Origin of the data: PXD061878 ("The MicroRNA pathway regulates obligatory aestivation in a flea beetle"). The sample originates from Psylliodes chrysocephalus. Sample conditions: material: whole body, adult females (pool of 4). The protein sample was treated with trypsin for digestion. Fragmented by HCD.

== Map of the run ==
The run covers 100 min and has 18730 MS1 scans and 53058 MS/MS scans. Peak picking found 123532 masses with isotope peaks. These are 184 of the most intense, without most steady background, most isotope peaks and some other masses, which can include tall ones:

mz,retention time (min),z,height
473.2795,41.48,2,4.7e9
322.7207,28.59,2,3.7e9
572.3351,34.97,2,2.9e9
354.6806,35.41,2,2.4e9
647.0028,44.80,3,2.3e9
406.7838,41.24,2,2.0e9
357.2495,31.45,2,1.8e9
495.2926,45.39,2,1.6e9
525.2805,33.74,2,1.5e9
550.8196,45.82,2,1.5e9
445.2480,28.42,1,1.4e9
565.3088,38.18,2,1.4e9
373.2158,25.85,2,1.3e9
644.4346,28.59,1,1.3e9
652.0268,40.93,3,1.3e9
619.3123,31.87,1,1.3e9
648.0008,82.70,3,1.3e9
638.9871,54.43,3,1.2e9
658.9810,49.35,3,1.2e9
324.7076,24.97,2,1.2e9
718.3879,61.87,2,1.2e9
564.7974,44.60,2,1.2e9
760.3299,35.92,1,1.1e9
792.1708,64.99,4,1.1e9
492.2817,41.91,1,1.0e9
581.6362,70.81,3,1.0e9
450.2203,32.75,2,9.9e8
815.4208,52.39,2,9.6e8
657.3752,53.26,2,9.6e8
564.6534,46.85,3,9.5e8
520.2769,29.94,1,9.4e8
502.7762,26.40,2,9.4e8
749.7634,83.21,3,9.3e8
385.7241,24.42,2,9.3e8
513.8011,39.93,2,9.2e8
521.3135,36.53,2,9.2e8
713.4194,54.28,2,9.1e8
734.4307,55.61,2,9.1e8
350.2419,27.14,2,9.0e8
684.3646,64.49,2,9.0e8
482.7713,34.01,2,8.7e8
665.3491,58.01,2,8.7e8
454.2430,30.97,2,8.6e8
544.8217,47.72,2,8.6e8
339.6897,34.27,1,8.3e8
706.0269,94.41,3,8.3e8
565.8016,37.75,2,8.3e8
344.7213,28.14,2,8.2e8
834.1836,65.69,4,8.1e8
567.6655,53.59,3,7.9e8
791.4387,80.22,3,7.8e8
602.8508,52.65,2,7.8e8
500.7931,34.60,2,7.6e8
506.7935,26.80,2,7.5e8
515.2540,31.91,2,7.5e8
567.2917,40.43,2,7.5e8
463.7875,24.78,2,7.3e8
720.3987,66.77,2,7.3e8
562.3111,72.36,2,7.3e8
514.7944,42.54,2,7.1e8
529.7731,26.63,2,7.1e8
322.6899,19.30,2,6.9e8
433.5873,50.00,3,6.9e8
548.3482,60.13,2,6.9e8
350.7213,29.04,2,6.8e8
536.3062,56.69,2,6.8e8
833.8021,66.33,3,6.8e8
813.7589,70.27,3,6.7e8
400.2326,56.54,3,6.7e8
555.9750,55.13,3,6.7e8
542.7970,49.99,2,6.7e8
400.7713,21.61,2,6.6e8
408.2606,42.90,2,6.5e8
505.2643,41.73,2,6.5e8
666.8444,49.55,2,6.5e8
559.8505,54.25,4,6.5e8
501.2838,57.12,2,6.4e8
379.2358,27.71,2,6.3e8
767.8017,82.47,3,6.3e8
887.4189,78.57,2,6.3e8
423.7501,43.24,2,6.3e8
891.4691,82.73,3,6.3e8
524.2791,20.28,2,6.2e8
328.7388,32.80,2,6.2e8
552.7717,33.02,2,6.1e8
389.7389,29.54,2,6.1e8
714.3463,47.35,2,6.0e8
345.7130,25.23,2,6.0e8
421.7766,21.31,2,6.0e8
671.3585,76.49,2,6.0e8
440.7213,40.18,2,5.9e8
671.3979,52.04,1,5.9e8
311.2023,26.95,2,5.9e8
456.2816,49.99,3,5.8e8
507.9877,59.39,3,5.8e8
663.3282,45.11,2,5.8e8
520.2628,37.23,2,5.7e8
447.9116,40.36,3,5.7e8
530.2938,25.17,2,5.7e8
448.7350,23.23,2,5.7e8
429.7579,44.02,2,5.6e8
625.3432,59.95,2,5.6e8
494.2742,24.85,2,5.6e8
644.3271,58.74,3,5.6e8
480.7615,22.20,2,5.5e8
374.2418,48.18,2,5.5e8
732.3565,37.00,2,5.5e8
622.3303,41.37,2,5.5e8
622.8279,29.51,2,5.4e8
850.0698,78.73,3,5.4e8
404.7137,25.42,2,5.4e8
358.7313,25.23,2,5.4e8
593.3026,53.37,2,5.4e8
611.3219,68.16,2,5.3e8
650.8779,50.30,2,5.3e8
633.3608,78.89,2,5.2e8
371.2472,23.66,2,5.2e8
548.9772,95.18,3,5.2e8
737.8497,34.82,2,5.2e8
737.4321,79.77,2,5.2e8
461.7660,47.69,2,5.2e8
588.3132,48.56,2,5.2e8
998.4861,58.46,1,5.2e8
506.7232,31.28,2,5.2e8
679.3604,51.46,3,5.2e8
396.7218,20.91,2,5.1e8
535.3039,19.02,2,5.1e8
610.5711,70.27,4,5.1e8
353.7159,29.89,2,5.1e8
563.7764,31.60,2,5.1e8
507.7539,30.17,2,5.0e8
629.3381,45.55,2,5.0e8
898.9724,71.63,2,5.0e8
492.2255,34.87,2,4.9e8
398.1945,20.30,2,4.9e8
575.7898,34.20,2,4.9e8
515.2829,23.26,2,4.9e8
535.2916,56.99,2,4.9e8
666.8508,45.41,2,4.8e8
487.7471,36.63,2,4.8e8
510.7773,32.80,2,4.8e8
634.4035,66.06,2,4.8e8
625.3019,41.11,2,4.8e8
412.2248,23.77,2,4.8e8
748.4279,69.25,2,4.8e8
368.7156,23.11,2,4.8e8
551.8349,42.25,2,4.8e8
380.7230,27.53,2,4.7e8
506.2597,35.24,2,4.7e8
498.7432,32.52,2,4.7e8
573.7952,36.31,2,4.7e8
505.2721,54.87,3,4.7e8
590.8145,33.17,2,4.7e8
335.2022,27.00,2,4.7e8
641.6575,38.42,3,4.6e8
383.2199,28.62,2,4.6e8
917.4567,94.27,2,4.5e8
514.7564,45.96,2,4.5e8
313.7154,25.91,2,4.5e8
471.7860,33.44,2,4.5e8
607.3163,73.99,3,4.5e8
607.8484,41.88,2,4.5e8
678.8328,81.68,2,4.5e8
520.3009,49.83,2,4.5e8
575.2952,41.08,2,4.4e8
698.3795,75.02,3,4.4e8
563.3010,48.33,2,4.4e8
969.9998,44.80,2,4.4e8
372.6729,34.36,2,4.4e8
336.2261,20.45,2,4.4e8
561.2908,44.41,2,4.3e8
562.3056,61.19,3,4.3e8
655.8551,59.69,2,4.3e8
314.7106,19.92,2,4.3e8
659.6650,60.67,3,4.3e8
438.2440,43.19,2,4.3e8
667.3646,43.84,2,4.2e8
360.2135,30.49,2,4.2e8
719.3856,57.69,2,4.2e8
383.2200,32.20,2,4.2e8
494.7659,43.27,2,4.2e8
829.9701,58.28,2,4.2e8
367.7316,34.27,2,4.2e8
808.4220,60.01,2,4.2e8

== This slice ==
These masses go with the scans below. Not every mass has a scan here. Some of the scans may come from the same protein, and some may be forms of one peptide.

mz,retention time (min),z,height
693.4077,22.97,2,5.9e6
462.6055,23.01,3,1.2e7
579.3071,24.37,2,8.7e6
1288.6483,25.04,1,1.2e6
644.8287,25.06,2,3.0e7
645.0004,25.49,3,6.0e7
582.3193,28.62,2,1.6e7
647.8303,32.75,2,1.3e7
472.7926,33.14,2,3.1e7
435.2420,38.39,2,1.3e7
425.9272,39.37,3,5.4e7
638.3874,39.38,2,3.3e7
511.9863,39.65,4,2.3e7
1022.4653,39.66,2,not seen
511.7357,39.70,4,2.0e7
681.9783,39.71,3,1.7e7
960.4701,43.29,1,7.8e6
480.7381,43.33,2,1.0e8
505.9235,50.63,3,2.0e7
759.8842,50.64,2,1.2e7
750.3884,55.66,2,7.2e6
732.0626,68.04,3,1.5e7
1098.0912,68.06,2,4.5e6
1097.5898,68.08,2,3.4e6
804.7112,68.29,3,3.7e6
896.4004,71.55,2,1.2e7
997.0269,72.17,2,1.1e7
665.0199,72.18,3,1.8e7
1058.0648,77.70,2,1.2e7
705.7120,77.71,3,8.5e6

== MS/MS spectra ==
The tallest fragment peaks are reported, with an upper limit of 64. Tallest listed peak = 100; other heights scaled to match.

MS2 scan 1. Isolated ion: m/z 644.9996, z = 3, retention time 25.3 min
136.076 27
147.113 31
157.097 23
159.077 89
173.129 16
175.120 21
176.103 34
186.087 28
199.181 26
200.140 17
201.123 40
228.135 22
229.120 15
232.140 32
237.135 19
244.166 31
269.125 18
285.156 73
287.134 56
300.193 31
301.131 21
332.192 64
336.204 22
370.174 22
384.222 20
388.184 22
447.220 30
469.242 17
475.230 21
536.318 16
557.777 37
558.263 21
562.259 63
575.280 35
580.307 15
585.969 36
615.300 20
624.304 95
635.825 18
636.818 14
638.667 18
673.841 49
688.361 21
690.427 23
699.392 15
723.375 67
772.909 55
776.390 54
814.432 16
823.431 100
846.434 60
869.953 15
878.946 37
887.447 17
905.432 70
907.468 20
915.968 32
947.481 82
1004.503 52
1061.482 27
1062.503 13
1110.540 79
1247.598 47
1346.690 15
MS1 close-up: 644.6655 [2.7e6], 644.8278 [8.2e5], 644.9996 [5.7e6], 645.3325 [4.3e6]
Best candidate: TGQTVVVHYTGTLQDGQK picked at isotope +1
Certainty: secure
From: peptidylprolyl isomerase (PSYICH_LOCUS14535, A0A9P0DBT2)
Ions assigned: 823.431 -> y15++, 624.304 -> y11++, 159.077 -> b2, 947.481 -> y9, 1110.540 -> y10, 723.375 -> y13++, 332.192 -> y3, 846.434 -> y8, 287.134 -> b3, 772.909 -> y14++, 673.841 -> y12++, 1247.598 -> y11, 201.123 -> internal TV, 878.946 -> y16-NH3++, 575.280 -> y5, 915.968 -> y17++, 147.113 -> y1, 300.193 -> internal TVV, 447.220 -> y4, 186.087 -> internal GQ, 136.076 -> immonium Y, 370.174 -> b4-H2O, 336.204 -> internal VVH, 388.184 -> b4, 301.131 -> internal HY, 688.361 -> y6, 907.468 -> y17-NH3++, 615.300 -> y11-H2O++, 237.135 -> internal VH, 269.125 -> b3-H2O, 638.667 -> parent-H2O+++, 469.242 -> b5-H2O, 173.129 -> internal TV-CO, 814.432 -> y15-H2O++

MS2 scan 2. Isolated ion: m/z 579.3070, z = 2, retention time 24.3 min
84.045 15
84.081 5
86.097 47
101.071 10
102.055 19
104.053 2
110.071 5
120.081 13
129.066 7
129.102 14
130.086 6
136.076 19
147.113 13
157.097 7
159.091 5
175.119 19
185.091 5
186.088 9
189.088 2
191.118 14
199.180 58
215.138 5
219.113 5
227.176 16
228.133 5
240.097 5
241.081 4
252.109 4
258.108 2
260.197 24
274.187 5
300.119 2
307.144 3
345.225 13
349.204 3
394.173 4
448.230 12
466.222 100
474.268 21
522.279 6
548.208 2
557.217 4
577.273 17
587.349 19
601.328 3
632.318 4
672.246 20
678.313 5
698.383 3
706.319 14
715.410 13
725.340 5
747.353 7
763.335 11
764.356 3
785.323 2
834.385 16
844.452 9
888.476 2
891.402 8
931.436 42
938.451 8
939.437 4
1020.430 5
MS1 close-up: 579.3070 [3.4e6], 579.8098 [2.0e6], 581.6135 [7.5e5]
Best candidate: LIPSDQEDLK
Certainty: secure
From: Bifunctional purine biosynthesis protein ATIC (PSYICH_LOCUS1701, A0A9P0CFK2)
Ions assigned: 466.222 -> y8++, 199.180 -> a2, 86.097 -> immonium L/I, 931.436 -> y8, 260.197 -> y2, 672.246 -> internal PSDQED, 102.055 -> immonium E, 834.385 -> y7, 227.176 -> b2, 84.045 -> immonium E-H2O, 129.102 -> y1-H2O, 147.113 -> y1, 101.071 -> immonium Q, 747.353 -> y6, 157.097 -> internal PS-CO, 130.086 -> y1-NH3, 185.091 -> internal PS, 240.097 -> internal QE-H2O, 84.081 -> immonium K-NH3, 557.217 -> internal PSDQE, 258.108 -> internal QE, 300.119 -> internal PSD

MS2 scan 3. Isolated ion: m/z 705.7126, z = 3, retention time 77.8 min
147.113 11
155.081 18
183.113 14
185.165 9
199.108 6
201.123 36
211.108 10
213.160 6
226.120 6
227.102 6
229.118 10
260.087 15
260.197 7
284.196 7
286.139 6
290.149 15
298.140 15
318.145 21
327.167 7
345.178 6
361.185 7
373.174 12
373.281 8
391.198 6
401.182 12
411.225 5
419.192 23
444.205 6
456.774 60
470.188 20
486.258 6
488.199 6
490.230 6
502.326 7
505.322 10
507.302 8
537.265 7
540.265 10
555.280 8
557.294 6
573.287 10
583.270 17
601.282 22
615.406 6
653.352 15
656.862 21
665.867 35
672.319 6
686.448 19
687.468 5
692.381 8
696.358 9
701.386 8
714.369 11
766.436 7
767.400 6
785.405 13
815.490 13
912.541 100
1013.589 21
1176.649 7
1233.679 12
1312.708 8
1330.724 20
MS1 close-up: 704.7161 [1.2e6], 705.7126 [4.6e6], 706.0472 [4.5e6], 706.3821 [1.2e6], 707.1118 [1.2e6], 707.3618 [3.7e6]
Best candidate: EVSDGIIAPGYTPEALELLK
Certainty: secure
From: Bifunctional purine biosynthesis protein ATIC (PSYICH_LOCUS1701, A0A9P0CFK2)
Ions assigned: 912.541 -> y8, 456.774 -> y8++, 201.123 -> a2, 665.867 -> y12++, 419.192 -> internal PGYT, 601.282 -> b6, 1013.589 -> y9, 656.862 -> y12-H2O++, 318.145 -> internal PGY, 470.188 -> b5-H2O, 1330.724 -> y12, 686.448 -> y6, 155.081 -> internal PG, 583.270 -> b6-H2O, 298.140 -> b3-H2O, 653.352 -> internal PEALEL, 260.087 -> internal SDG, 815.490 -> y7, 785.405 -> b8, 1233.679 -> y11, 373.174 -> internal SDGI, 147.113 -> y1, 714.369 -> b7, 229.118 -> b2, 540.265 -> internal PEALE, 573.287 -> a6, 211.108 -> b2-H2O, 696.358 -> b7-H2O, 1312.708 -> y12-H2O, 701.386 -> y13++, 692.381 -> y13-H2O++, 373.281 -> y3, 507.302 -> y9++, 284.196 -> internal GII, 260.197 -> y2, 502.326 -> y4, 1176.649 -> y10, 227.102 -> internal PE, 286.139 -> internal DGI, 767.400 -> b8-H2O, 199.108 -> internal TP, 226.120 -> internal APG, 488.199 -> b5, 615.406 -> y5, 411.225 -> internal PEAL

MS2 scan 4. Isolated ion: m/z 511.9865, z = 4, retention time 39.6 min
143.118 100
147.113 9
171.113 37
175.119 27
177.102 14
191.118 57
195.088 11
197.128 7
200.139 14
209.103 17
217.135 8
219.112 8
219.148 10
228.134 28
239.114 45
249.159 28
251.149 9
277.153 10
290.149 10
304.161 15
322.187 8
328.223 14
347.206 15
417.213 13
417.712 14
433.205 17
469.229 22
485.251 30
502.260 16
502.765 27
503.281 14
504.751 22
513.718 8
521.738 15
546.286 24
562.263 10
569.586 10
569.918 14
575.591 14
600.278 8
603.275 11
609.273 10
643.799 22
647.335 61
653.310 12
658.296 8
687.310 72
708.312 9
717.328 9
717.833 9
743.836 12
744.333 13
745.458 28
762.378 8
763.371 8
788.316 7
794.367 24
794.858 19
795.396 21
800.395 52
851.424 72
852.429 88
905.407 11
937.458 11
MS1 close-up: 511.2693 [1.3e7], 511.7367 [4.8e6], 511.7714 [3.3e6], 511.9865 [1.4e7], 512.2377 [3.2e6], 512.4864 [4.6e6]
Best candidate: AFTHTAEYDAHISDYFR picked at isotope +1
Certainty: secure
From: Bifunctional purine biosynthesis protein ATIC (PSYICH_LOCUS1701, A0A9P0CFK2)
Ions assigned: 687.310 -> y5, 191.118 -> a2, 800.395 -> y6, 485.251 -> y3, 175.119 -> y1, 794.367 -> y13++, 504.751 -> y8++, 643.799 -> y10++, 469.229 -> y7++, 575.591 -> y14+++, 744.333 -> y12++ isotope, 743.836 -> y12++, 937.458 -> y7, 609.273 -> y15+++, 562.263 -> y9++, 708.312 -> y11++, 322.187 -> y2, 658.296 -> y16+++, 600.278 -> y4, 219.112 -> b2

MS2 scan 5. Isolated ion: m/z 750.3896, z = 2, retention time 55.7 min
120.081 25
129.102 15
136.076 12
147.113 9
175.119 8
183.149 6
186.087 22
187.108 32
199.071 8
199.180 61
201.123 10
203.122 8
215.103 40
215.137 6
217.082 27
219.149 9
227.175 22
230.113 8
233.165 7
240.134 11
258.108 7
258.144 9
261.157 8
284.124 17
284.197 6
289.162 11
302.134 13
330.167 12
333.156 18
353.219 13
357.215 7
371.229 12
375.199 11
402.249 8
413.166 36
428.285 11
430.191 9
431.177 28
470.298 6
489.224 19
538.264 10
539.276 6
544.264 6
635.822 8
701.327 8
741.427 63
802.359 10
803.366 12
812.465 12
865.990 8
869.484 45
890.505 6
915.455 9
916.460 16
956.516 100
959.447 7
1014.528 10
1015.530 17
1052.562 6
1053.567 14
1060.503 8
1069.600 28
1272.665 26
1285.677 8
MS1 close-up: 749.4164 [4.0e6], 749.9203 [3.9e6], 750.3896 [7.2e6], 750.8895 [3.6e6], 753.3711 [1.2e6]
Best candidate: DVSEISGAPEILGGR
Certainty: secure
From: Bifunctional purine biosynthesis protein ATIC (PSYICH_LOCUS1701, A0A9P0CFK2)
Ions assigned: 956.516 -> y10, 741.427 -> y7, 199.180 -> internal IL-CO, 869.484 -> y9, 215.103 -> b2, 413.166 -> b4-H2O, 187.108 -> a2, 1069.600 -> y11, 431.177 -> b4, 217.082 -> internal SE, 227.175 -> internal IL, 284.124 -> b3-H2O, 302.134 -> b3, 812.465 -> y8, 330.167 -> internal SEI, 289.162 -> y3, 240.134 -> internal ISG-H2O, 201.123 -> internal IS, 258.144 -> internal ISG, 1285.677 -> y13, 199.071 -> internal SE-H2O, 175.119 -> y1, 402.249 -> y4, 544.264 -> b5, 284.197 -> internal ILG

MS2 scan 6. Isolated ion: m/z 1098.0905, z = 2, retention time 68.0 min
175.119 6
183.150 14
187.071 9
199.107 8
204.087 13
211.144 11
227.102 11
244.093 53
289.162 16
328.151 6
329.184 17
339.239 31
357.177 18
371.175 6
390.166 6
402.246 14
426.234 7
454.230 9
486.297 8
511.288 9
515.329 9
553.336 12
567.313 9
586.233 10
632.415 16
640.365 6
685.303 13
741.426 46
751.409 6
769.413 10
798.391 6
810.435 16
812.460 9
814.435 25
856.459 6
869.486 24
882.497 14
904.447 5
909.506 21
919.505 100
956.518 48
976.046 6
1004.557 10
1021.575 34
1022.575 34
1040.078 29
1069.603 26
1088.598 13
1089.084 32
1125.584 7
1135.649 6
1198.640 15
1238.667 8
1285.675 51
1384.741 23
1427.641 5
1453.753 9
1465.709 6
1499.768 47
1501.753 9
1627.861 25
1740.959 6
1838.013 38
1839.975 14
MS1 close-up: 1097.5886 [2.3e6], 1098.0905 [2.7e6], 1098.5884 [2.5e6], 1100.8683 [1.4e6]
Best candidate: DAGLPIKDVSEISGAPEILGGR picked at isotope +1
Certainty: secure
From: Bifunctional purine biosynthesis protein ATIC (PSYICH_LOCUS1701, A0A9P0CFK2)
Ions assigned: 919.505 -> y18++, 244.093 -> b3, 1285.675 -> y13, 956.518 -> y10, 1499.768 -> y15, 741.426 -> y7, 1838.013 -> y18, 1089.084 -> parent-NH3++, 339.239 -> internal PIK, 1040.078 -> y21++, 1069.603 -> y11, 1627.861 -> y16, 814.435 -> y16++, 869.486 -> y9, 1384.741 -> y14, 909.506 -> b9, 357.177 -> b4, 329.184 -> a4, 289.162 -> y3, 810.435 -> b8, 1198.640 -> y12, 402.246 -> y4, 183.150 -> internal LP-CO, 553.336 -> internal PIKDV, 227.102 -> internal PE, 211.144 -> internal LP, 1004.557 -> y20++, 567.313 -> b6, 515.329 -> y5, 187.071 -> b2, 454.230 -> b5, 812.460 -> y8, 1453.753 -> b15, 199.107 -> internal PE-CO, 1238.667 -> b12, 426.234 -> a5, 1125.584 -> b11, 175.119 -> y1, 976.046 -> y19++, 640.365 -> internal PIKDVS, 1740.959 -> y17

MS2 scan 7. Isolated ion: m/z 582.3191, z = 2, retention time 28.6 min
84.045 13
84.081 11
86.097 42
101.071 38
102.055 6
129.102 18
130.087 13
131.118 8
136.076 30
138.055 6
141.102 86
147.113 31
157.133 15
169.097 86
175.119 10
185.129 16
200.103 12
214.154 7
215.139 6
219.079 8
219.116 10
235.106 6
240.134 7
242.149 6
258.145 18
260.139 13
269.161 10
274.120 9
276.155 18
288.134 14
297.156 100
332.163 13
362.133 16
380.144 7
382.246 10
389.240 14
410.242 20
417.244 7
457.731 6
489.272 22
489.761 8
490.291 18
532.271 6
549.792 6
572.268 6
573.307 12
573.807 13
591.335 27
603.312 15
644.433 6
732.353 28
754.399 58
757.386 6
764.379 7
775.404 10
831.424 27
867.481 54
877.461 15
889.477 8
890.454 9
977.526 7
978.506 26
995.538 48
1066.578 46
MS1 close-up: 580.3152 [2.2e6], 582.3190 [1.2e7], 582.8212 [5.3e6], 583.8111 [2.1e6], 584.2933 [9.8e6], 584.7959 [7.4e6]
Best candidate: PAQLYTTLEK
Certainty: secure
From: Bifunctional purine biosynthesis protein ATIC (PSYICH_LOCUS1701, A0A9P0CFK2)
Ions assigned: 297.156 -> b3, 169.097 -> b2, 141.102 -> a2, 754.399 -> y6, 867.481 -> y7, 995.538 -> y8, 1066.578 -> y9, 86.097 -> immonium L/I, 101.071 -> immonium Q, 147.113 -> y1, 136.076 -> immonium Y, 591.335 -> y5, 978.506 -> y8-NH3, 489.272 -> y8-H2O++, 410.242 -> b4, 490.291 -> y4, 129.102 -> y1-H2O, 258.145 -> y2-H2O, 276.155 -> y2, 389.240 -> y3, 84.045 -> immonium E-H2O, 130.087 -> y1-NH3, 573.807 -> parent-NH3++, 200.103 -> internal AQ, 573.307 -> b5, 84.081 -> immonium K-NH3, 775.404 -> b7, 382.246 -> a4, 269.161 -> a3, 489.761 -> y8-NH3++, 977.526 -> y8-H2O, 214.154 -> internal QL-CO, 242.149 -> internal QL, 102.055 -> immonium E, 757.386 -> b7-H2O, 215.139 -> internal TL

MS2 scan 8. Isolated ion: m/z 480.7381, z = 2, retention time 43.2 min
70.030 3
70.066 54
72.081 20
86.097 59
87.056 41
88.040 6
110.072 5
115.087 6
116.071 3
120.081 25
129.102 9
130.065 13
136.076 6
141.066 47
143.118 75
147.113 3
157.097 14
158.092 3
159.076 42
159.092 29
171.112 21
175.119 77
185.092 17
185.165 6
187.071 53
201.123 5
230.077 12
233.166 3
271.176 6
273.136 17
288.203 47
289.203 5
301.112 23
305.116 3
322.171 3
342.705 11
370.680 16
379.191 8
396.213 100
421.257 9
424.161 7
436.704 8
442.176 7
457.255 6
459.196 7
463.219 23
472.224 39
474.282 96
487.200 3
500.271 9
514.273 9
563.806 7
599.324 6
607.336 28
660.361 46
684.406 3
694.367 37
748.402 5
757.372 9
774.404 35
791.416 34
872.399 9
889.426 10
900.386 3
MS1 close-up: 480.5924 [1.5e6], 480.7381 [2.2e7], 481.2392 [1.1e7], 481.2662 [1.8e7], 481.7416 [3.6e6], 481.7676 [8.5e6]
Best candidate: ADNWWLR
Certainty: secure
From: Bifunctional purine biosynthesis protein ATIC (PSYICH_LOCUS1701, A0A9P0CFK2)
Ions assigned: 474.282 -> y3, 175.119 -> y1, 86.097 -> immonium L/I, 187.071 -> b2, 288.203 -> y2, 660.361 -> y4, 159.076 -> a2, 87.056 -> immonium N, 472.224 -> parent-NH3++, 774.404 -> y5, 159.092 -> immonium W, 301.112 -> b3, 230.077 -> internal DN, 889.426 -> y6, 757.372 -> y5-NH3, 872.399 -> y6-NH3, 436.704 -> y6-NH3++, 379.191 -> y5-NH3++, 457.255 -> y3-NH3, 88.040 -> immonium D, 271.176 -> y2-NH3, 158.092 -> y1-NH3, 322.171 -> y4-NH3++

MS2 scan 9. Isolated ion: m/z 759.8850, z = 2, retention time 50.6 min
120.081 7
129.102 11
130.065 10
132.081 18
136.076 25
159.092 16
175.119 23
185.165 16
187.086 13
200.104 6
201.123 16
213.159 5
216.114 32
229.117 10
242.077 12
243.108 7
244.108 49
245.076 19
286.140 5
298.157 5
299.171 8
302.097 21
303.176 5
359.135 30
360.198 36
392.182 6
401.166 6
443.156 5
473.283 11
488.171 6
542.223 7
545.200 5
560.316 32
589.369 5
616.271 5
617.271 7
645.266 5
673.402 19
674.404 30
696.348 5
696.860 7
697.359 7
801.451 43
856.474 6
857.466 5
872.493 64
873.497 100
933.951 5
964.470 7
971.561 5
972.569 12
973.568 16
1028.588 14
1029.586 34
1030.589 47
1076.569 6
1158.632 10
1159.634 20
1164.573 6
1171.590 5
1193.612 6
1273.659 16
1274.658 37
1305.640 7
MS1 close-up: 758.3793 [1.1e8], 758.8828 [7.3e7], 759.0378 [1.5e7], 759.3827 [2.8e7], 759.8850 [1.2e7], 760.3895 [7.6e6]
Best candidate: GWDEGVAQLSIGQR picked at isotope +3
Certainty: secure
From: peptidylprolyl isomerase (PSYICH_LOCUS14535, A0A9P0DBT2)
Ions assigned: 873.497 -> y8 isotope, 872.493 -> y8, 244.108 -> b2, 1030.589 -> y10 2nd isotope, 801.451 -> y7, 360.198 -> y3, 1029.586 -> y10 isotope, 216.114 -> a2, 560.316 -> y5, 359.135 -> b3, 674.404 -> y6 isotope, 175.119 -> y1, 302.097 -> internal DEG, 673.402 -> y6, 973.568 -> y9 2nd isotope, 159.092 -> immonium W, 1028.588 -> y10, 972.569 -> y9 isotope, 473.283 -> y4, 299.171 -> internal VAQ, 488.171 -> b4, 401.166 -> internal DEGV, 971.561 -> y9, 545.200 -> b5, 303.176 -> y2, 286.140 -> internal EGV

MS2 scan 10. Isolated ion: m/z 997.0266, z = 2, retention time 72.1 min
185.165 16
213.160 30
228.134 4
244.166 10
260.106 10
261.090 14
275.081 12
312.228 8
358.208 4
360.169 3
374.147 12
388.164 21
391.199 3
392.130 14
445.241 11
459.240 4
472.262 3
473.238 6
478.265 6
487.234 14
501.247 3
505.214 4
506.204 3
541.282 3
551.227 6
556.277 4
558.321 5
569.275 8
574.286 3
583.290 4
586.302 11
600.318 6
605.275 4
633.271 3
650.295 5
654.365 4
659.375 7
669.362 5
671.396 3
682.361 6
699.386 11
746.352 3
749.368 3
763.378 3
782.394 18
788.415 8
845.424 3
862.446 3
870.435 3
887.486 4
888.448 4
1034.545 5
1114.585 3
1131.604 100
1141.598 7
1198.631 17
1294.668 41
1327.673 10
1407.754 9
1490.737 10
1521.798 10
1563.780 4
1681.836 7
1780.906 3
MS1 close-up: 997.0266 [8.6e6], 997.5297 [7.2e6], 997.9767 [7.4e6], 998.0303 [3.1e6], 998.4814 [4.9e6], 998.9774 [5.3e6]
Best candidate: IVVC[Carbamidomethyl]NLYPFVETISNPK
Certainty: secure
From: Bifunctional purine biosynthesis protein ATIC (PSYICH_LOCUS1701, A0A9P0CFK2)
Ions assigned: 1131.604 -> y10, 1294.668 -> y11, 213.160 -> b2, 388.164 -> internal C[Carbamidomethyl]NL, 185.165 -> a2, 487.234 -> internal VC[Carbamidomethyl]NL, 275.081 -> internal C[Carbamidomethyl]N, 374.147 -> internal VC[Carbamidomethyl]N, 699.386 -> b6, 445.241 -> y4, 586.302 -> b5, 244.166 -> y2, 260.106 -> internal VC[Carbamidomethyl], 1521.798 -> y13, 1407.754 -> y12, 312.228 -> b3, 569.275 -> b5-NH3, 788.415 -> y7, 1681.836 -> y14, 659.375 -> y6, 682.361 -> b6-NH3, 551.227 -> internal C[Carbamidomethyl]NLY, 473.238 -> internal PFVE, 558.321 -> y5, 1034.545 -> y9, 228.134 -> internal NL, 887.486 -> y8, 358.208 -> y3, 845.424 -> b7-NH3, 1780.906 -> y15, 574.286 -> internal PFVET, 391.199 -> internal NLY, 472.262 -> b4, 862.446 -> b7, 1114.585 -> y10-NH3, 671.396 -> a6

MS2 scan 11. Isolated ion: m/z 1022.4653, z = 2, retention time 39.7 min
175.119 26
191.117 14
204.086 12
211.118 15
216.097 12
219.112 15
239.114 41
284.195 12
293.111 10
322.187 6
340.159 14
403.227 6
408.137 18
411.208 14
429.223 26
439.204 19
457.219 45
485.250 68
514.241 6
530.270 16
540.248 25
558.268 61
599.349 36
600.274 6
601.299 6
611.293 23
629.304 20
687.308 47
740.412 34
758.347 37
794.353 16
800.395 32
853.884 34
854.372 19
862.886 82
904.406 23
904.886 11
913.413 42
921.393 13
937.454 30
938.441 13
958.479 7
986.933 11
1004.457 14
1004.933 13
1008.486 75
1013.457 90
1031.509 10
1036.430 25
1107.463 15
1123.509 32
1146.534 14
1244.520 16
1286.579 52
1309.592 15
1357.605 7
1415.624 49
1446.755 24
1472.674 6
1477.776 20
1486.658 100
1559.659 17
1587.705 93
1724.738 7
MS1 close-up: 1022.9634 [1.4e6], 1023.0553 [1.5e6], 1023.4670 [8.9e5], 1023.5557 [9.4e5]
Best candidate: AFTHTAEYDAHISDYFR
Certainty: secure
From: Bifunctional purine biosynthesis protein ATIC (PSYICH_LOCUS1701, A0A9P0CFK2)
Ions assigned: 1486.658 -> y12, 1587.705 -> y13, 1013.457 -> parent-H2O++, 862.886 -> y14++, 1008.486 -> y8, 485.250 -> y3, 558.268 -> b5, 1286.579 -> y10, 1415.624 -> y11, 687.308 -> y5, 457.219 -> b4, 913.413 -> y15++, 239.114 -> internal TH, 758.347 -> b7, 853.884 -> y14-H2O++, 1123.509 -> y9, 800.395 -> y6, 937.454 -> y7, 175.119 -> y1, 429.223 -> a4, 540.248 -> b5-H2O, 1036.430 -> b9, 611.293 -> b6-H2O, 904.406 -> y15-H2O++, 629.304 -> b6, 439.204 -> b4-H2O, 854.372 -> y14-NH3++, 408.137 -> internal EYD, 1559.659 -> b14, 794.353 -> y13++, 530.270 -> a5, 1244.520 -> b11, 219.112 -> b2, 1107.463 -> b10, 211.118 -> internal TH-CO, 191.117 -> a2, 340.159 -> internal THT, 921.393 -> b8, 904.886 -> y15-NH3++, 986.933 -> y16++, 293.111 -> internal EY, 1357.605 -> b12, 1724.738 -> y14, 322.187 -> y2, 600.274 -> y4

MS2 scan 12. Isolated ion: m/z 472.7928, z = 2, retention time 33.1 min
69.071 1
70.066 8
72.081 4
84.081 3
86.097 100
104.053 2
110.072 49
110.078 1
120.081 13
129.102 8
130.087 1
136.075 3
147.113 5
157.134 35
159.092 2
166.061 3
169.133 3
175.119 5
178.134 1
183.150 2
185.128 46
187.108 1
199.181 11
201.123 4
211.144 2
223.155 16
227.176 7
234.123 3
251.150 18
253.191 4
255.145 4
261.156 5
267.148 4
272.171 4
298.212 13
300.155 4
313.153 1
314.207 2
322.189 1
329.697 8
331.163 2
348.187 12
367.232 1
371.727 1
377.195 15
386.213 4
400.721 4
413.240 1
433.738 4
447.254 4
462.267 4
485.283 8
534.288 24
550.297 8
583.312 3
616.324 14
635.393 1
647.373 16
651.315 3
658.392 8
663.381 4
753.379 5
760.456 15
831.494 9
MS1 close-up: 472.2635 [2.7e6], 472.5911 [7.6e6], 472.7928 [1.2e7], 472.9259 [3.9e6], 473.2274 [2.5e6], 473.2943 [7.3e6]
Best candidate: IALLSVSNK
Certainty: secure
From: Bifunctional purine biosynthesis protein ATIC (PSYICH_LOCUS1701, A0A9P0CFK2)
Ions assigned: 86.097 -> immonium L/I, 185.128 -> b2, 157.134 -> a2, 534.288 -> y5, 647.373 -> y6, 760.456 -> y7, 298.212 -> b3, 348.187 -> y3, 199.181 -> internal LL-CO, 831.494 -> y8, 129.102 -> y1-H2O, 227.176 -> internal LL, 261.156 -> y2, 147.113 -> y1, 201.123 -> internal LS, 72.081 -> immonium V, 447.254 -> y4, 84.081 -> immonium K-NH3, 314.207 -> internal LLS, 331.163 -> y3-NH3, 187.108 -> internal SV, 371.727 -> y7-H2O++, 130.087 -> y1-NH3

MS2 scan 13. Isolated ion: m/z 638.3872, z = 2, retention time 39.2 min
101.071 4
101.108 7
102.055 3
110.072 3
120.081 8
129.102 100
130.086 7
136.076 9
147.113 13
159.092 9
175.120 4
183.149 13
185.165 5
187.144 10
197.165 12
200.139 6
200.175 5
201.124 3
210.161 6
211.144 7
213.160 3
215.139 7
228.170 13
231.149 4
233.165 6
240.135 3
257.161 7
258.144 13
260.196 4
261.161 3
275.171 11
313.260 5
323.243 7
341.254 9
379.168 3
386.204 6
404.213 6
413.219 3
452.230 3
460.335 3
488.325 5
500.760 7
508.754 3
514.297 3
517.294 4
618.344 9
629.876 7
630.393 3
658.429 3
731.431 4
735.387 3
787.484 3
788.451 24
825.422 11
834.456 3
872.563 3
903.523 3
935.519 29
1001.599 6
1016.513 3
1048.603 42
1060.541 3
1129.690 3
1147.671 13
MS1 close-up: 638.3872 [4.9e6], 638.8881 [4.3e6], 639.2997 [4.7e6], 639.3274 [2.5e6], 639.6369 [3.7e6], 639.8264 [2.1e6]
Best candidate: KVLFGLTLEQK
Certainty: secure
From: Bifunctional purine biosynthesis protein ATIC (PSYICH_LOCUS1701, A0A9P0CFK2)
Ions assigned: 129.102 -> y1-H2O, 1048.603 -> y9, 935.519 -> y8, 788.451 -> y7, 258.144 -> y2-NH3, 147.113 -> y1, 1147.671 -> y10, 228.170 -> b2, 275.171 -> y2, 187.144 -> internal LT-CO, 341.254 -> b3, 618.344 -> y5, 120.081 -> immonium F, 257.161 -> y2-H2O, 101.108 -> a1, 215.139 -> internal LT, 130.086 -> y1-NH3, 211.144 -> b2-NH3, 323.243 -> b3-H2O, 629.876 -> parent-NH3++, 210.161 -> b2-H2O, 404.213 -> y3, 233.165 -> internal LF-CO, 386.204 -> y3-H2O, 1001.599 -> b9, 488.325 -> b4, 185.165 -> internal VL-CO, 200.175 -> a2, 313.260 -> a3, 517.294 -> y4, 731.431 -> y6, 101.071 -> immonium Q, 658.429 -> b6, 872.563 -> b8, 213.160 -> internal VL, 261.161 -> internal LF, 102.055 -> immonium E

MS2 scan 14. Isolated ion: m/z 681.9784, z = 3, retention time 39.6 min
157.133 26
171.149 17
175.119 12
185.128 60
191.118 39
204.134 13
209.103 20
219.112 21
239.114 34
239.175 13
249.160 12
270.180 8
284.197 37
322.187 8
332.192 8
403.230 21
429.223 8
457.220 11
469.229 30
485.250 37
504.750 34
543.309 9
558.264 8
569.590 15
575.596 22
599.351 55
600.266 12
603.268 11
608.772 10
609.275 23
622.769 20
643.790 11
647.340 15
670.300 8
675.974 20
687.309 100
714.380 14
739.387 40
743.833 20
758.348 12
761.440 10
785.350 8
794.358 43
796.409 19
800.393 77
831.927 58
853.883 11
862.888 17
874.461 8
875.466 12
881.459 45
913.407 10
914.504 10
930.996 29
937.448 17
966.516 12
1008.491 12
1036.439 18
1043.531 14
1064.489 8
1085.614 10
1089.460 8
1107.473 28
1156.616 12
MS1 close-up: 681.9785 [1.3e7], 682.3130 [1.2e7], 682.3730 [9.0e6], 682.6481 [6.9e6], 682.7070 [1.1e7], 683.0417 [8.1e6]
Same neutral mass as scan 11, in a different charge state and at about the same time. The peaks in common include that scan's y3, y5, y6, y7, y8, y13++, y14++ and y15++.
Best candidate: AFTHTAEYDAHISDYFR
Certainty: secure
From: Bifunctional purine biosynthesis protein ATIC (PSYICH_LOCUS1701, A0A9P0CFK2)
Ions assigned: 687.309 -> y5, 800.393 -> y6, 794.358 -> y13++, 191.118 -> a2, 485.250 -> y3, 504.750 -> y8++, 239.114 -> internal TH, 469.229 -> y7++, 1107.473 -> b10, 609.275 -> y15+++, 575.596 -> y14+++, 219.112 -> b2, 209.103 -> internal AH, 622.769 -> b11++, 675.974 -> parent-H2O+++, 743.833 -> y12++, 1036.439 -> b9, 862.888 -> y14++, 937.448 -> y7, 758.348 -> b7, 1008.491 -> y8, 175.119 -> y1, 643.790 -> y10++, 853.883 -> y14-H2O++, 457.220 -> b4, 913.407 -> y15++, 558.264 -> b5, 429.223 -> a4, 322.187 -> y2, 1089.460 -> b10-H2O, 785.350 -> y13-H2O++, 670.300 -> b12-H2O++

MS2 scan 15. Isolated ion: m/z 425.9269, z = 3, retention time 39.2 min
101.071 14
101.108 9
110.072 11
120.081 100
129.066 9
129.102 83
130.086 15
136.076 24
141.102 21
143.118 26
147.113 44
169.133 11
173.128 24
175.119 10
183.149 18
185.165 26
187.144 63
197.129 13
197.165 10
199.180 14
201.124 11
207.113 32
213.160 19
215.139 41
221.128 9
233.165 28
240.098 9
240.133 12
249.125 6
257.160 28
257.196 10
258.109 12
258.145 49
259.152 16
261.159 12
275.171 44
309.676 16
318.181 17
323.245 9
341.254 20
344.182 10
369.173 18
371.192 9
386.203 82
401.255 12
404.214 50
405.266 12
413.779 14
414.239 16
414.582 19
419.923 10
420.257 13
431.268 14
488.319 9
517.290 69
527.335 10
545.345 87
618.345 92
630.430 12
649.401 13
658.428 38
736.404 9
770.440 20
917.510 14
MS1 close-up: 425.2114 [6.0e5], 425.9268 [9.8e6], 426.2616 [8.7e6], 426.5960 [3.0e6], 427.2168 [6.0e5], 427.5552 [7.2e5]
Same neutral mass as scan 13, at another charge and at about the same time. Recurring here: that scan's b3, b4, b6, y1, y2, y3 and y5.
Best candidate: KVLFGLTLEQK
Certainty: secure
From: Bifunctional purine biosynthesis protein ATIC (PSYICH_LOCUS1701, A0A9P0CFK2)
Ions assigned: 120.081 -> immonium F, 618.345 -> y5, 545.345 -> b5, 129.102 -> y1-H2O, 386.203 -> y3-H2O, 187.144 -> internal LT-CO, 404.214 -> y3, 258.145 -> y2-NH3, 275.171 -> y2, 147.113 -> y1, 215.139 -> internal LT, 658.428 -> b6, 257.160 -> y2-H2O, 233.165 -> internal LF-CO, 185.165 -> internal VL-CO, 341.254 -> b3, 770.440 -> y7-H2O, 213.160 -> internal VL, 318.181 -> internal LFG, 309.676 -> y5++, 259.152 -> y4++, 130.086 -> y1-NH3, 101.071 -> immonium Q, 431.268 -> internal LFGL, 917.510 -> y8-H2O, 197.129 -> internal LT-H2O, 420.257 -> parent-H2O+++ isotope, 630.430 -> a6, 258.109 -> internal EQ, 261.159 -> internal LF, 527.335 -> b5-H2O, 344.182 -> internal TLE, 419.923 -> parent-H2O+++, 488.319 -> b4, 240.098 -> internal EQ-H2O, 371.192 -> internal LEQ, 323.245 -> b3-H2O, 101.108 -> a1

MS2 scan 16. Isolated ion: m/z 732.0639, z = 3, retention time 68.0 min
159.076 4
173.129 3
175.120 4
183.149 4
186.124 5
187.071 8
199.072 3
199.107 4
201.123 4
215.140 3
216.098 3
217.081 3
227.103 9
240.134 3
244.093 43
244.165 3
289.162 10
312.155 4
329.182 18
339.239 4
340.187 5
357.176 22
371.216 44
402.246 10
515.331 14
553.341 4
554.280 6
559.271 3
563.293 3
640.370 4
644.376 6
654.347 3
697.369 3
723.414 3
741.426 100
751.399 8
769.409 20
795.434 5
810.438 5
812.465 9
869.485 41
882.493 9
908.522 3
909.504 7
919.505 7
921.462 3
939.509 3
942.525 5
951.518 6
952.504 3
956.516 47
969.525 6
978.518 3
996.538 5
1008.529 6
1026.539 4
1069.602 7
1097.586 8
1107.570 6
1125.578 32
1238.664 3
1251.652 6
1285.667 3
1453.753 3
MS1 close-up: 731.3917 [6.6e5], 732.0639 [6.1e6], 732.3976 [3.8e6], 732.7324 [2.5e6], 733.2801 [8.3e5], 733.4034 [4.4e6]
Compared with scan 5, this peptide measures about 694.41 Da heavier. Shared peaks include scan 5's y3, y4, y7, y8, y9, y10, y11 and y13. Shifted by that mass: that scan's b2 to 909.504 (b9 here), b3 to 996.538 (b10 here), b4 to 1125.578 (b11 here), b5 to 1238.664 (b12 here).
Best candidate: DAGLPIKDVSEISGAPEILGGR
Certainty: secure
From: Bifunctional purine biosynthesis protein ATIC (PSYICH_LOCUS1701, A0A9P0CFK2)
Ions assigned: 741.426 -> y7, 956.516 -> y10, 371.216 -> y7++, 244.093 -> b3, 869.485 -> y9, 1125.578 -> b11, 357.176 -> b4, 329.182 -> a4, 515.331 -> y5, 289.162 -> y3, 402.246 -> y4, 812.465 -> y8, 227.103 -> internal PE, 187.071 -> b2, 1097.586 -> parent++, 919.505 -> y18++, 1069.602 -> y11, 909.504 -> b9, 644.376 -> y6, 1107.570 -> b11-H2O, 996.538 -> b10, 340.187 -> internal PEI, 810.438 -> b8, 795.434 -> y8-NH3, 159.076 -> a2, 640.370 -> internal PIKDVS, 201.123 -> internal IS, 199.107 -> internal PE-CO, 175.120 -> y1, 339.239 -> internal PIK, 217.081 -> internal SE, 978.518 -> b10-H2O, 654.347 -> b13-H2O++, 1285.667 -> y13, 563.293 -> b11++, 1453.753 -> b15, 1238.664 -> b12, 216.098 -> a3, 199.072 -> internal SE-H2O, 723.414 -> y7-H2O, 173.129 -> internal IS-CO

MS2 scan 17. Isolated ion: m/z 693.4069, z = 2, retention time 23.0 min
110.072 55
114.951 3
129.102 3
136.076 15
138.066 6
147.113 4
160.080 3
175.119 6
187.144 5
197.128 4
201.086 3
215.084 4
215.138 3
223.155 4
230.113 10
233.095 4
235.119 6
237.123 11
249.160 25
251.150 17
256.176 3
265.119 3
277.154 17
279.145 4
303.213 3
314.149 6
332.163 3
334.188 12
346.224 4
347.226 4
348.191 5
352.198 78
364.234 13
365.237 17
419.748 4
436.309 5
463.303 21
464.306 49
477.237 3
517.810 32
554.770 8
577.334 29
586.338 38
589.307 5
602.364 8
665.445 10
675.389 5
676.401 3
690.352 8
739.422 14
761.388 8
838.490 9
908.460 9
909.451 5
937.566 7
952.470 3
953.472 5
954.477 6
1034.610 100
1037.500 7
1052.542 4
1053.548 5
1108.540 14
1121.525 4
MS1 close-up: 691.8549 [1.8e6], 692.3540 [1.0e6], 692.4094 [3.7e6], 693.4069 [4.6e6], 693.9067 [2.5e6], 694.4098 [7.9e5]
Best candidate: TLHPVVHGGILSR
Certainty: secure
From: Bifunctional purine biosynthesis protein ATIC (PSYICH_LOCUS1701, A0A9P0CFK2)
Ions assigned: 1034.610 -> y10, 352.198 -> b3, 110.072 -> immonium H, 586.338 -> y11++, 517.810 -> y10++, 577.334 -> y11-H2O++, 251.150 -> internal LH, 739.422 -> y7, 334.188 -> b3-H2O, 838.490 -> y8, 602.364 -> y6, 937.566 -> y9, 235.119 -> internal HP, 175.119 -> y1, 187.144 -> a2, 223.155 -> internal LH-CO, 419.748 -> y8++, 197.128 -> b2-H2O, 215.138 -> b2
Looks chimeric with: YLAEFATGNDRK, charge 2, m/z 692.85; its peaks: 147.113 -> y1, 277.154 -> b2, 303.213 -> y2, 348.191 -> b3, 477.237 -> b4, 589.307 -> y5, 690.352 -> y6, 761.388 -> y7, 908.460 -> y8, 1037.500 -> y9, 1108.540 -> y10

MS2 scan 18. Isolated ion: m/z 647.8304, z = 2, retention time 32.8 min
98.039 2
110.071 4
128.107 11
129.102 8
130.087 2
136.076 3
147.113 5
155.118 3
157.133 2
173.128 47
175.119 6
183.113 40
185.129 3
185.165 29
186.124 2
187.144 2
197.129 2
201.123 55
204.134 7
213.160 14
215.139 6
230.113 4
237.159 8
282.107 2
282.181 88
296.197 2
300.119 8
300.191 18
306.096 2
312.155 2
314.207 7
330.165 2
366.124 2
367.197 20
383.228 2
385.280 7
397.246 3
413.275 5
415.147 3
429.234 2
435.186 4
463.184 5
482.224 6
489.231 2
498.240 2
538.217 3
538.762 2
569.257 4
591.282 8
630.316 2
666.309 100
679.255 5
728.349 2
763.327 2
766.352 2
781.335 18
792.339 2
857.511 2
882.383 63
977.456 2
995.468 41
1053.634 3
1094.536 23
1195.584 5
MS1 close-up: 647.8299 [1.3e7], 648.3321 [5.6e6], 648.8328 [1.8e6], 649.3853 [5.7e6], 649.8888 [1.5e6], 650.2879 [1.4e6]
Best candidate: VTVITDPSDYGK
Certainty: secure
From: Bifunctional purine biosynthesis protein ATIC (PSYICH_LOCUS1701, A0A9P0CFK2)
Ions assigned: 666.309 -> y6, 282.181 -> b3-H2O, 882.383 -> y8, 201.123 -> b2, 173.128 -> a2, 995.468 -> y9, 183.113 -> b2-H2O, 185.165 -> internal VI-CO, 1094.536 -> y10, 367.197 -> y3, 781.335 -> y7, 300.191 -> b3, 213.160 -> internal VI, 300.119 -> internal DPS, 129.102 -> y1-H2O, 385.280 -> a4, 314.207 -> internal TVI, 204.134 -> y2, 482.224 -> y4, 215.139 -> internal IT, 147.113 -> y1, 413.275 -> b4, 463.184 -> internal PSDY, 1195.584 -> y11, 569.257 -> y5, 136.076 -> immonium Y, 415.147 -> internal DPSD, 197.129 -> internal IT-H2O, 977.456 -> y9-H2O, 296.197 -> internal TVI-H2O, 187.144 -> internal IT-CO, 498.240 -> y9++, 330.165 -> internal ITD, 130.087 -> y1-NH3, 538.762 -> y10-H2O++, 282.107 -> internal DPS-H2O, 763.327 -> y7-H2O, 186.124 -> y2-H2O, 489.231 -> y9-H2O++, 312.155 -> internal ITD-H2O, 429.234 -> internal VITD

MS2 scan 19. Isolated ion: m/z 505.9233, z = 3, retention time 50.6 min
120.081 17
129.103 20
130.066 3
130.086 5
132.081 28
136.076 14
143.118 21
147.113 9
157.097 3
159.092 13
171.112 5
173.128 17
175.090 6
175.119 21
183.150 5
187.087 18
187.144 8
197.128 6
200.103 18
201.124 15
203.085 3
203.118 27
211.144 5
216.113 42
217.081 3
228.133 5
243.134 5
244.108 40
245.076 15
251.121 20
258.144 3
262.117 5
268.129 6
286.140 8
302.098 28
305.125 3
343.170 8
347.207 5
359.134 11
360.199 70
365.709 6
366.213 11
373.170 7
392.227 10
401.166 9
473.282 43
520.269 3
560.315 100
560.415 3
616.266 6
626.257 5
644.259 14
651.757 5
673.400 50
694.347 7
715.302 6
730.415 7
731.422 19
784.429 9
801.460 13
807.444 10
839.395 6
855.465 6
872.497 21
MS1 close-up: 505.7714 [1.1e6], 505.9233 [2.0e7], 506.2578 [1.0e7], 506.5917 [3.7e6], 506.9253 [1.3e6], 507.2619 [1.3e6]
Best candidate: GWDEGVAQLSIGQR
Certainty: secure
From: peptidylprolyl isomerase (PSYICH_LOCUS14535, A0A9P0DBT2)
Ions assigned: 560.315 -> y5, 360.199 -> y3, 673.400 -> y6, 473.282 -> y4, 216.113 -> a2, 244.108 -> b2, 302.098 -> internal DEG, 175.119 -> y1, 872.497 -> y8, 143.118 -> internal VA-CO, 129.103 -> internal GV-CO, 200.103 -> internal AQ, 173.128 -> internal LS-CO, 245.076 -> internal DE, 201.124 -> internal LS, 801.460 -> y7, 159.092 -> immonium W, 359.134 -> b3, 392.227 -> y7-H2O++, 401.166 -> internal DEGV, 784.429 -> y7-NH3, 286.140 -> internal EGV, 343.170 -> y3-NH3, 855.465 -> y8-NH3, 715.302 -> b7, 268.129 -> internal EGV-H2O, 228.133 -> internal GVA, 626.257 -> b6-H2O, 171.112 -> internal VA, 217.081 -> internal DE-CO, 258.144 -> internal SIG, 157.097 -> internal GV

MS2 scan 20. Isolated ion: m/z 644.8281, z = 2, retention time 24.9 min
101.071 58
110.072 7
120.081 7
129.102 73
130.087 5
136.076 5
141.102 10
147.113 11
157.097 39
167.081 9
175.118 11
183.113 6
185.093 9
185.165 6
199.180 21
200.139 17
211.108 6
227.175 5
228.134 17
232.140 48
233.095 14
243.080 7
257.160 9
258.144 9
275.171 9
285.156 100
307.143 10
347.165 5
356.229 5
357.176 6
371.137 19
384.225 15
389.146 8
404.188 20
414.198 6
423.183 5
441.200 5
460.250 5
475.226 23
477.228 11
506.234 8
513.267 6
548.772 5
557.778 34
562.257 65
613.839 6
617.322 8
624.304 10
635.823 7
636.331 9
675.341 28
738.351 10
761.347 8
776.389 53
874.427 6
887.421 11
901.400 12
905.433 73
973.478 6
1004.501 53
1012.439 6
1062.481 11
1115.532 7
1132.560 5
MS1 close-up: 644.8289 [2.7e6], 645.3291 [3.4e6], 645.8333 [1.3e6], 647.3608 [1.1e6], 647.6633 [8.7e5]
Best candidate: GVQVETLSAGDGR
Certainty: secure
From: peptidylprolyl isomerase (PSYICH_LOCUS14535, A0A9P0DBT2)
Ions assigned: 285.156 -> b3, 129.102 -> a2, 905.433 -> y9, 562.257 -> y6, 101.071 -> immonium Q, 776.389 -> y8, 1004.501 -> y10, 232.140 -> y2, 157.097 -> b2, 557.778 -> y11-H2O++, 675.341 -> y7, 475.226 -> y5, 404.188 -> y4, 228.134 -> internal VQ, 200.139 -> internal VQ-CO, 384.225 -> b4, 175.118 -> y1, 887.421 -> y9-H2O, 257.160 -> a3, 635.823 -> parent-H2O++, 1115.532 -> y11-NH3, 513.267 -> b5, 357.176 -> internal QVE, 356.229 -> a4, 1132.560 -> y11, 347.165 -> y3

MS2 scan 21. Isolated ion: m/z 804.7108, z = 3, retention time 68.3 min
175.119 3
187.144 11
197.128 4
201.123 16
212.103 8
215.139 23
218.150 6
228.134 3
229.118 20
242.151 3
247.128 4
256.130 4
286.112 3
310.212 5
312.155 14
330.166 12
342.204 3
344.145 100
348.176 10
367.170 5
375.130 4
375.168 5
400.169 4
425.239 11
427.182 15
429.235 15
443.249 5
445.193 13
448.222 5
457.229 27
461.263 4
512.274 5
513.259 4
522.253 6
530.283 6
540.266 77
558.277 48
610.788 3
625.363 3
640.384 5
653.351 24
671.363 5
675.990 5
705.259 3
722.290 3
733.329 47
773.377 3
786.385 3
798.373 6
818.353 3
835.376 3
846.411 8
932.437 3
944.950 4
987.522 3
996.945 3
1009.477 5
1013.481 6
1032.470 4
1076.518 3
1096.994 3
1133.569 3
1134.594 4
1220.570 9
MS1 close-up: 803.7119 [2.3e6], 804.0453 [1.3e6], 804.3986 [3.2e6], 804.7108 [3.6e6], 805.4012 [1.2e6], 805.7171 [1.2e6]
Best candidate: NGNYC[Carbamidomethyl]ILQIDPNYIPNSMER picked at isotope +1
Certainty: probable
From: Bifunctional purine biosynthesis protein ATIC (PSYICH_LOCUS1701, A0A9P0CFK2)
Ions assigned: 733.329 -> y6, 1220.570 -> y10, 846.411 -> y7, 798.373 -> parent-H2O+++, 1009.477 -> y8, 367.170 -> y6++, 610.788 -> y10++, 835.376 -> b7, 175.119 -> y1, 1076.518 -> b9, 722.290 -> b6, 705.259 -> b6-NH3, 286.112 -> b3, 818.353 -> b7-NH3

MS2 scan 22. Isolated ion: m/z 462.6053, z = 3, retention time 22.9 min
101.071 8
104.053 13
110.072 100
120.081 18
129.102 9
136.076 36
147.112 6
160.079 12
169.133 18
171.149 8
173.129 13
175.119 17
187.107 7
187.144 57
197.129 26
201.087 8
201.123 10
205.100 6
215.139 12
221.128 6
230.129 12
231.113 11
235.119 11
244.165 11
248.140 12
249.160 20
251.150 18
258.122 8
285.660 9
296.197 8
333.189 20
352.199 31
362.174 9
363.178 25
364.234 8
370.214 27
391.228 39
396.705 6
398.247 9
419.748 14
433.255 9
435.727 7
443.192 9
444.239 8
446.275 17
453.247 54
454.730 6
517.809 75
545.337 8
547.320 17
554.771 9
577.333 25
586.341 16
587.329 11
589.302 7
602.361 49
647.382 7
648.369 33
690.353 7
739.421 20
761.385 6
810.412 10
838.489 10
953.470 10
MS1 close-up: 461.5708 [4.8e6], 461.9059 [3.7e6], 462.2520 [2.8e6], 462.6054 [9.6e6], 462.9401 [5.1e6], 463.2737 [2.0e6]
Same neutral mass as scan 17, at another charge and at about the same time. The peaks in common include that scan's b3, y1, y6, y7, y8, y8++, y10++ and y11++.
Best candidate: TLHPVVHGGILSR
Certainty: secure
From: Bifunctional purine biosynthesis protein ATIC (PSYICH_LOCUS1701, A0A9P0CFK2)
Ions assigned: 110.072 -> immonium H, 517.809 -> y10++, 187.144 -> a2, 602.361 -> y6, 391.228 -> y11+++, 352.199 -> b3, 370.214 -> y7++, 197.129 -> b2-H2O, 577.333 -> y11-H2O++, 739.421 -> y7, 251.150 -> internal LH, 175.119 -> y1, 586.341 -> y11++, 419.748 -> y8++, 173.129 -> internal LS-CO, 215.139 -> b2, 235.119 -> internal HP, 838.489 -> y8, 201.123 -> internal LS, 433.255 -> internal HPVV, 296.197 -> internal PVV, 545.337 -> y5, 647.382 -> b6
Looks chimeric with: QFTTLTGR, charge 2, m/z 462.25; its peaks: 333.189 -> y3, 446.275 -> y4, 547.320 -> y5, 648.369 -> y6

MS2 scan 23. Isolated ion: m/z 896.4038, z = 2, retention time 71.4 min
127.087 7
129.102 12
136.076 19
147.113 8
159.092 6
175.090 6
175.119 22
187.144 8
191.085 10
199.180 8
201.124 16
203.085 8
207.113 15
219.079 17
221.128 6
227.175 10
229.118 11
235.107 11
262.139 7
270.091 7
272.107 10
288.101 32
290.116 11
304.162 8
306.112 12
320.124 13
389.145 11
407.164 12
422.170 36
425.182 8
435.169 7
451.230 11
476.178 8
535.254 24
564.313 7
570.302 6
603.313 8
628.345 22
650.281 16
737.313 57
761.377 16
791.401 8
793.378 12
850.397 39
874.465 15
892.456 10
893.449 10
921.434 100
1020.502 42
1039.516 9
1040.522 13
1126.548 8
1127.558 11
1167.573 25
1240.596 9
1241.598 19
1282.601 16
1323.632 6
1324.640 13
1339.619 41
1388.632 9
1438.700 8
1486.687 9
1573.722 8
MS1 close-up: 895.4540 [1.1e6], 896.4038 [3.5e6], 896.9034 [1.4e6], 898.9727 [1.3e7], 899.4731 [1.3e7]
Best candidate: MSSFGDFVALSDIC[Carbamidomethyl]DK
Certainty: secure
From: Bifunctional purine biosynthesis protein ATIC (PSYICH_LOCUS1701, A0A9P0CFK2)
Ions assigned: 921.434 -> y8, 737.313 -> y6, 1020.502 -> y9, 1339.619 -> y12, 850.397 -> y7, 422.170 -> y3, 288.101 -> b3-H2O, 1167.573 -> y10, 535.254 -> y4, 219.079 -> b2, 1282.601 -> y11, 201.124 -> internal LS, 650.281 -> y5, 207.113 -> internal SF-CO, 320.124 -> internal FGD, 306.112 -> b3, 129.102 -> y1-H2O, 229.118 -> internal DI, 235.107 -> internal SF, 191.085 -> a2, 1486.687 -> y13, 147.113 -> y1, 476.178 -> internal SDIC[Carbamidomethyl], 1573.722 -> y14, 262.139 -> y2, 435.169 -> b4-H2O

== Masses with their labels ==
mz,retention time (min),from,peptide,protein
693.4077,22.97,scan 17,TLHPVVHGGILSR,Bifunctional purine biosynthesis protein ATIC (A0A9P0CFK2)
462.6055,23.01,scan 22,TLHPVVHGGILSR,Bifunctional purine biosynthesis protein ATIC (A0A9P0CFK2)
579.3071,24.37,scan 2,LIPSDQEDLK,Bifunctional purine biosynthesis protein ATIC (A0A9P0CFK2)
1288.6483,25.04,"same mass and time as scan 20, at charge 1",GVQVETLSAGDGR,peptidylprolyl isomerase (A0A9P0DBT2)
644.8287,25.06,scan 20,GVQVETLSAGDGR,peptidylprolyl isomerase (A0A9P0DBT2)
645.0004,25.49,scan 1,TGQTVVVHYTGTLQDGQK picked at isotope +1,peptidylprolyl isomerase (A0A9P0DBT2)
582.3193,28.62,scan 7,PAQLYTTLEK,Bifunctional purine biosynthesis protein ATIC (A0A9P0CFK2)
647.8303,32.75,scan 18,VTVITDPSDYGK,Bifunctional purine biosynthesis protein ATIC (A0A9P0CFK2)
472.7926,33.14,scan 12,IALLSVSNK,Bifunctional purine biosynthesis protein ATIC (A0A9P0CFK2)
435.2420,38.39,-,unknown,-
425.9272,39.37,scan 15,KVLFGLTLEQK,Bifunctional purine biosynthesis protein ATIC (A0A9P0CFK2)
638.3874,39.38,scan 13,KVLFGLTLEQK,Bifunctional purine biosynthesis protein ATIC (A0A9P0CFK2)
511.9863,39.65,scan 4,AFTHTAEYDAHISDYFR picked at isotope +1,Bifunctional purine biosynthesis protein ATIC (A0A9P0CFK2)
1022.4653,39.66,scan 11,AFTHTAEYDAHISDYFR,Bifunctional purine biosynthesis protein ATIC (A0A9P0CFK2)
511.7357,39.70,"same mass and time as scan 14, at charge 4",AFTHTAEYDAHISDYFR,Bifunctional purine biosynthesis protein ATIC (A0A9P0CFK2)
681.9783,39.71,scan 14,AFTHTAEYDAHISDYFR,Bifunctional purine biosynthesis protein ATIC (A0A9P0CFK2)
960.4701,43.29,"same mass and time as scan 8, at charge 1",ADNWWLR,Bifunctional purine biosynthesis protein ATIC (A0A9P0CFK2)
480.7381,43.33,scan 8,ADNWWLR,Bifunctional purine biosynthesis protein ATIC (A0A9P0CFK2)
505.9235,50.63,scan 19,GWDEGVAQLSIGQR,peptidylprolyl isomerase (A0A9P0DBT2)
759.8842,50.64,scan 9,GWDEGVAQLSIGQR picked at isotope +3,peptidylprolyl isomerase (A0A9P0DBT2)
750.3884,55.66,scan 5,DVSEISGAPEILGGR,Bifunctional purine biosynthesis protein ATIC (A0A9P0CFK2)
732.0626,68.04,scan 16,DAGLPIKDVSEISGAPEILGGR,Bifunctional purine biosynthesis protein ATIC (A0A9P0CFK2)
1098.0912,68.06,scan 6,DAGLPIKDVSEISGAPEILGGR picked at isotope +1,Bifunctional purine biosynthesis protein ATIC (A0A9P0CFK2)
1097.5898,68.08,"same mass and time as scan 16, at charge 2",DAGLPIKDVSEISGAPEILGGR,Bifunctional purine biosynthesis protein ATIC (A0A9P0CFK2)
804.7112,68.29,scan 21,NGNYC[Carbamidomethyl]ILQIDPNYIPNSMER picked at isotope +1,Bifunctional purine biosynthesis protein ATIC (A0A9P0CFK2)
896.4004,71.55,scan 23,MSSFGDFVALSDIC[Carbamidomethyl]DK,Bifunctional purine biosynthesis protein ATIC (A0A9P0CFK2)
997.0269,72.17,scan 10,IVVC[Carbamidomethyl]NLYPFVETISNPK,Bifunctional purine biosynthesis protein ATIC (A0A9P0CFK2)
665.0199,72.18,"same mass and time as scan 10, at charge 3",IVVC[Carbamidomethyl]NLYPFVETISNPK,Bifunctional purine biosynthesis protein ATIC (A0A9P0CFK2)
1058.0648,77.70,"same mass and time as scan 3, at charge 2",EVSDGIIAPGYTPEALELLK,Bifunctional purine biosynthesis protein ATIC (A0A9P0CFK2)
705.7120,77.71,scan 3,EVSDGIIAPGYTPEALELLK,Bifunctional purine biosynthesis protein ATIC (A0A9P0CFK2)

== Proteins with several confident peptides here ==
- Scans 1, 9, 19 and 20: 3 peptides of peptidylprolyl isomerase (PSYICH_LOCUS14535, A0A9P0DBT2). These scans cover residues 2-14, 19-36 and 59-72 of its 108 residues.
- Scans 2, 3, 4, 5, 6, 7, 8, 10, 11, 12, 13, 14, 15, 16, 17, 18, 21, 22 and 23: 14 peptides of Bifunctional purine biosynthesis protein ATIC (PSYICH_LOCUS1701, A0A9P0CFK2). These scans cover residues 8-16, 45-66, 69-91, 100-116, 144-155, 180-196, 218-227, 314-329, 338-357, 361-391 and 464-470 of its 594 residues.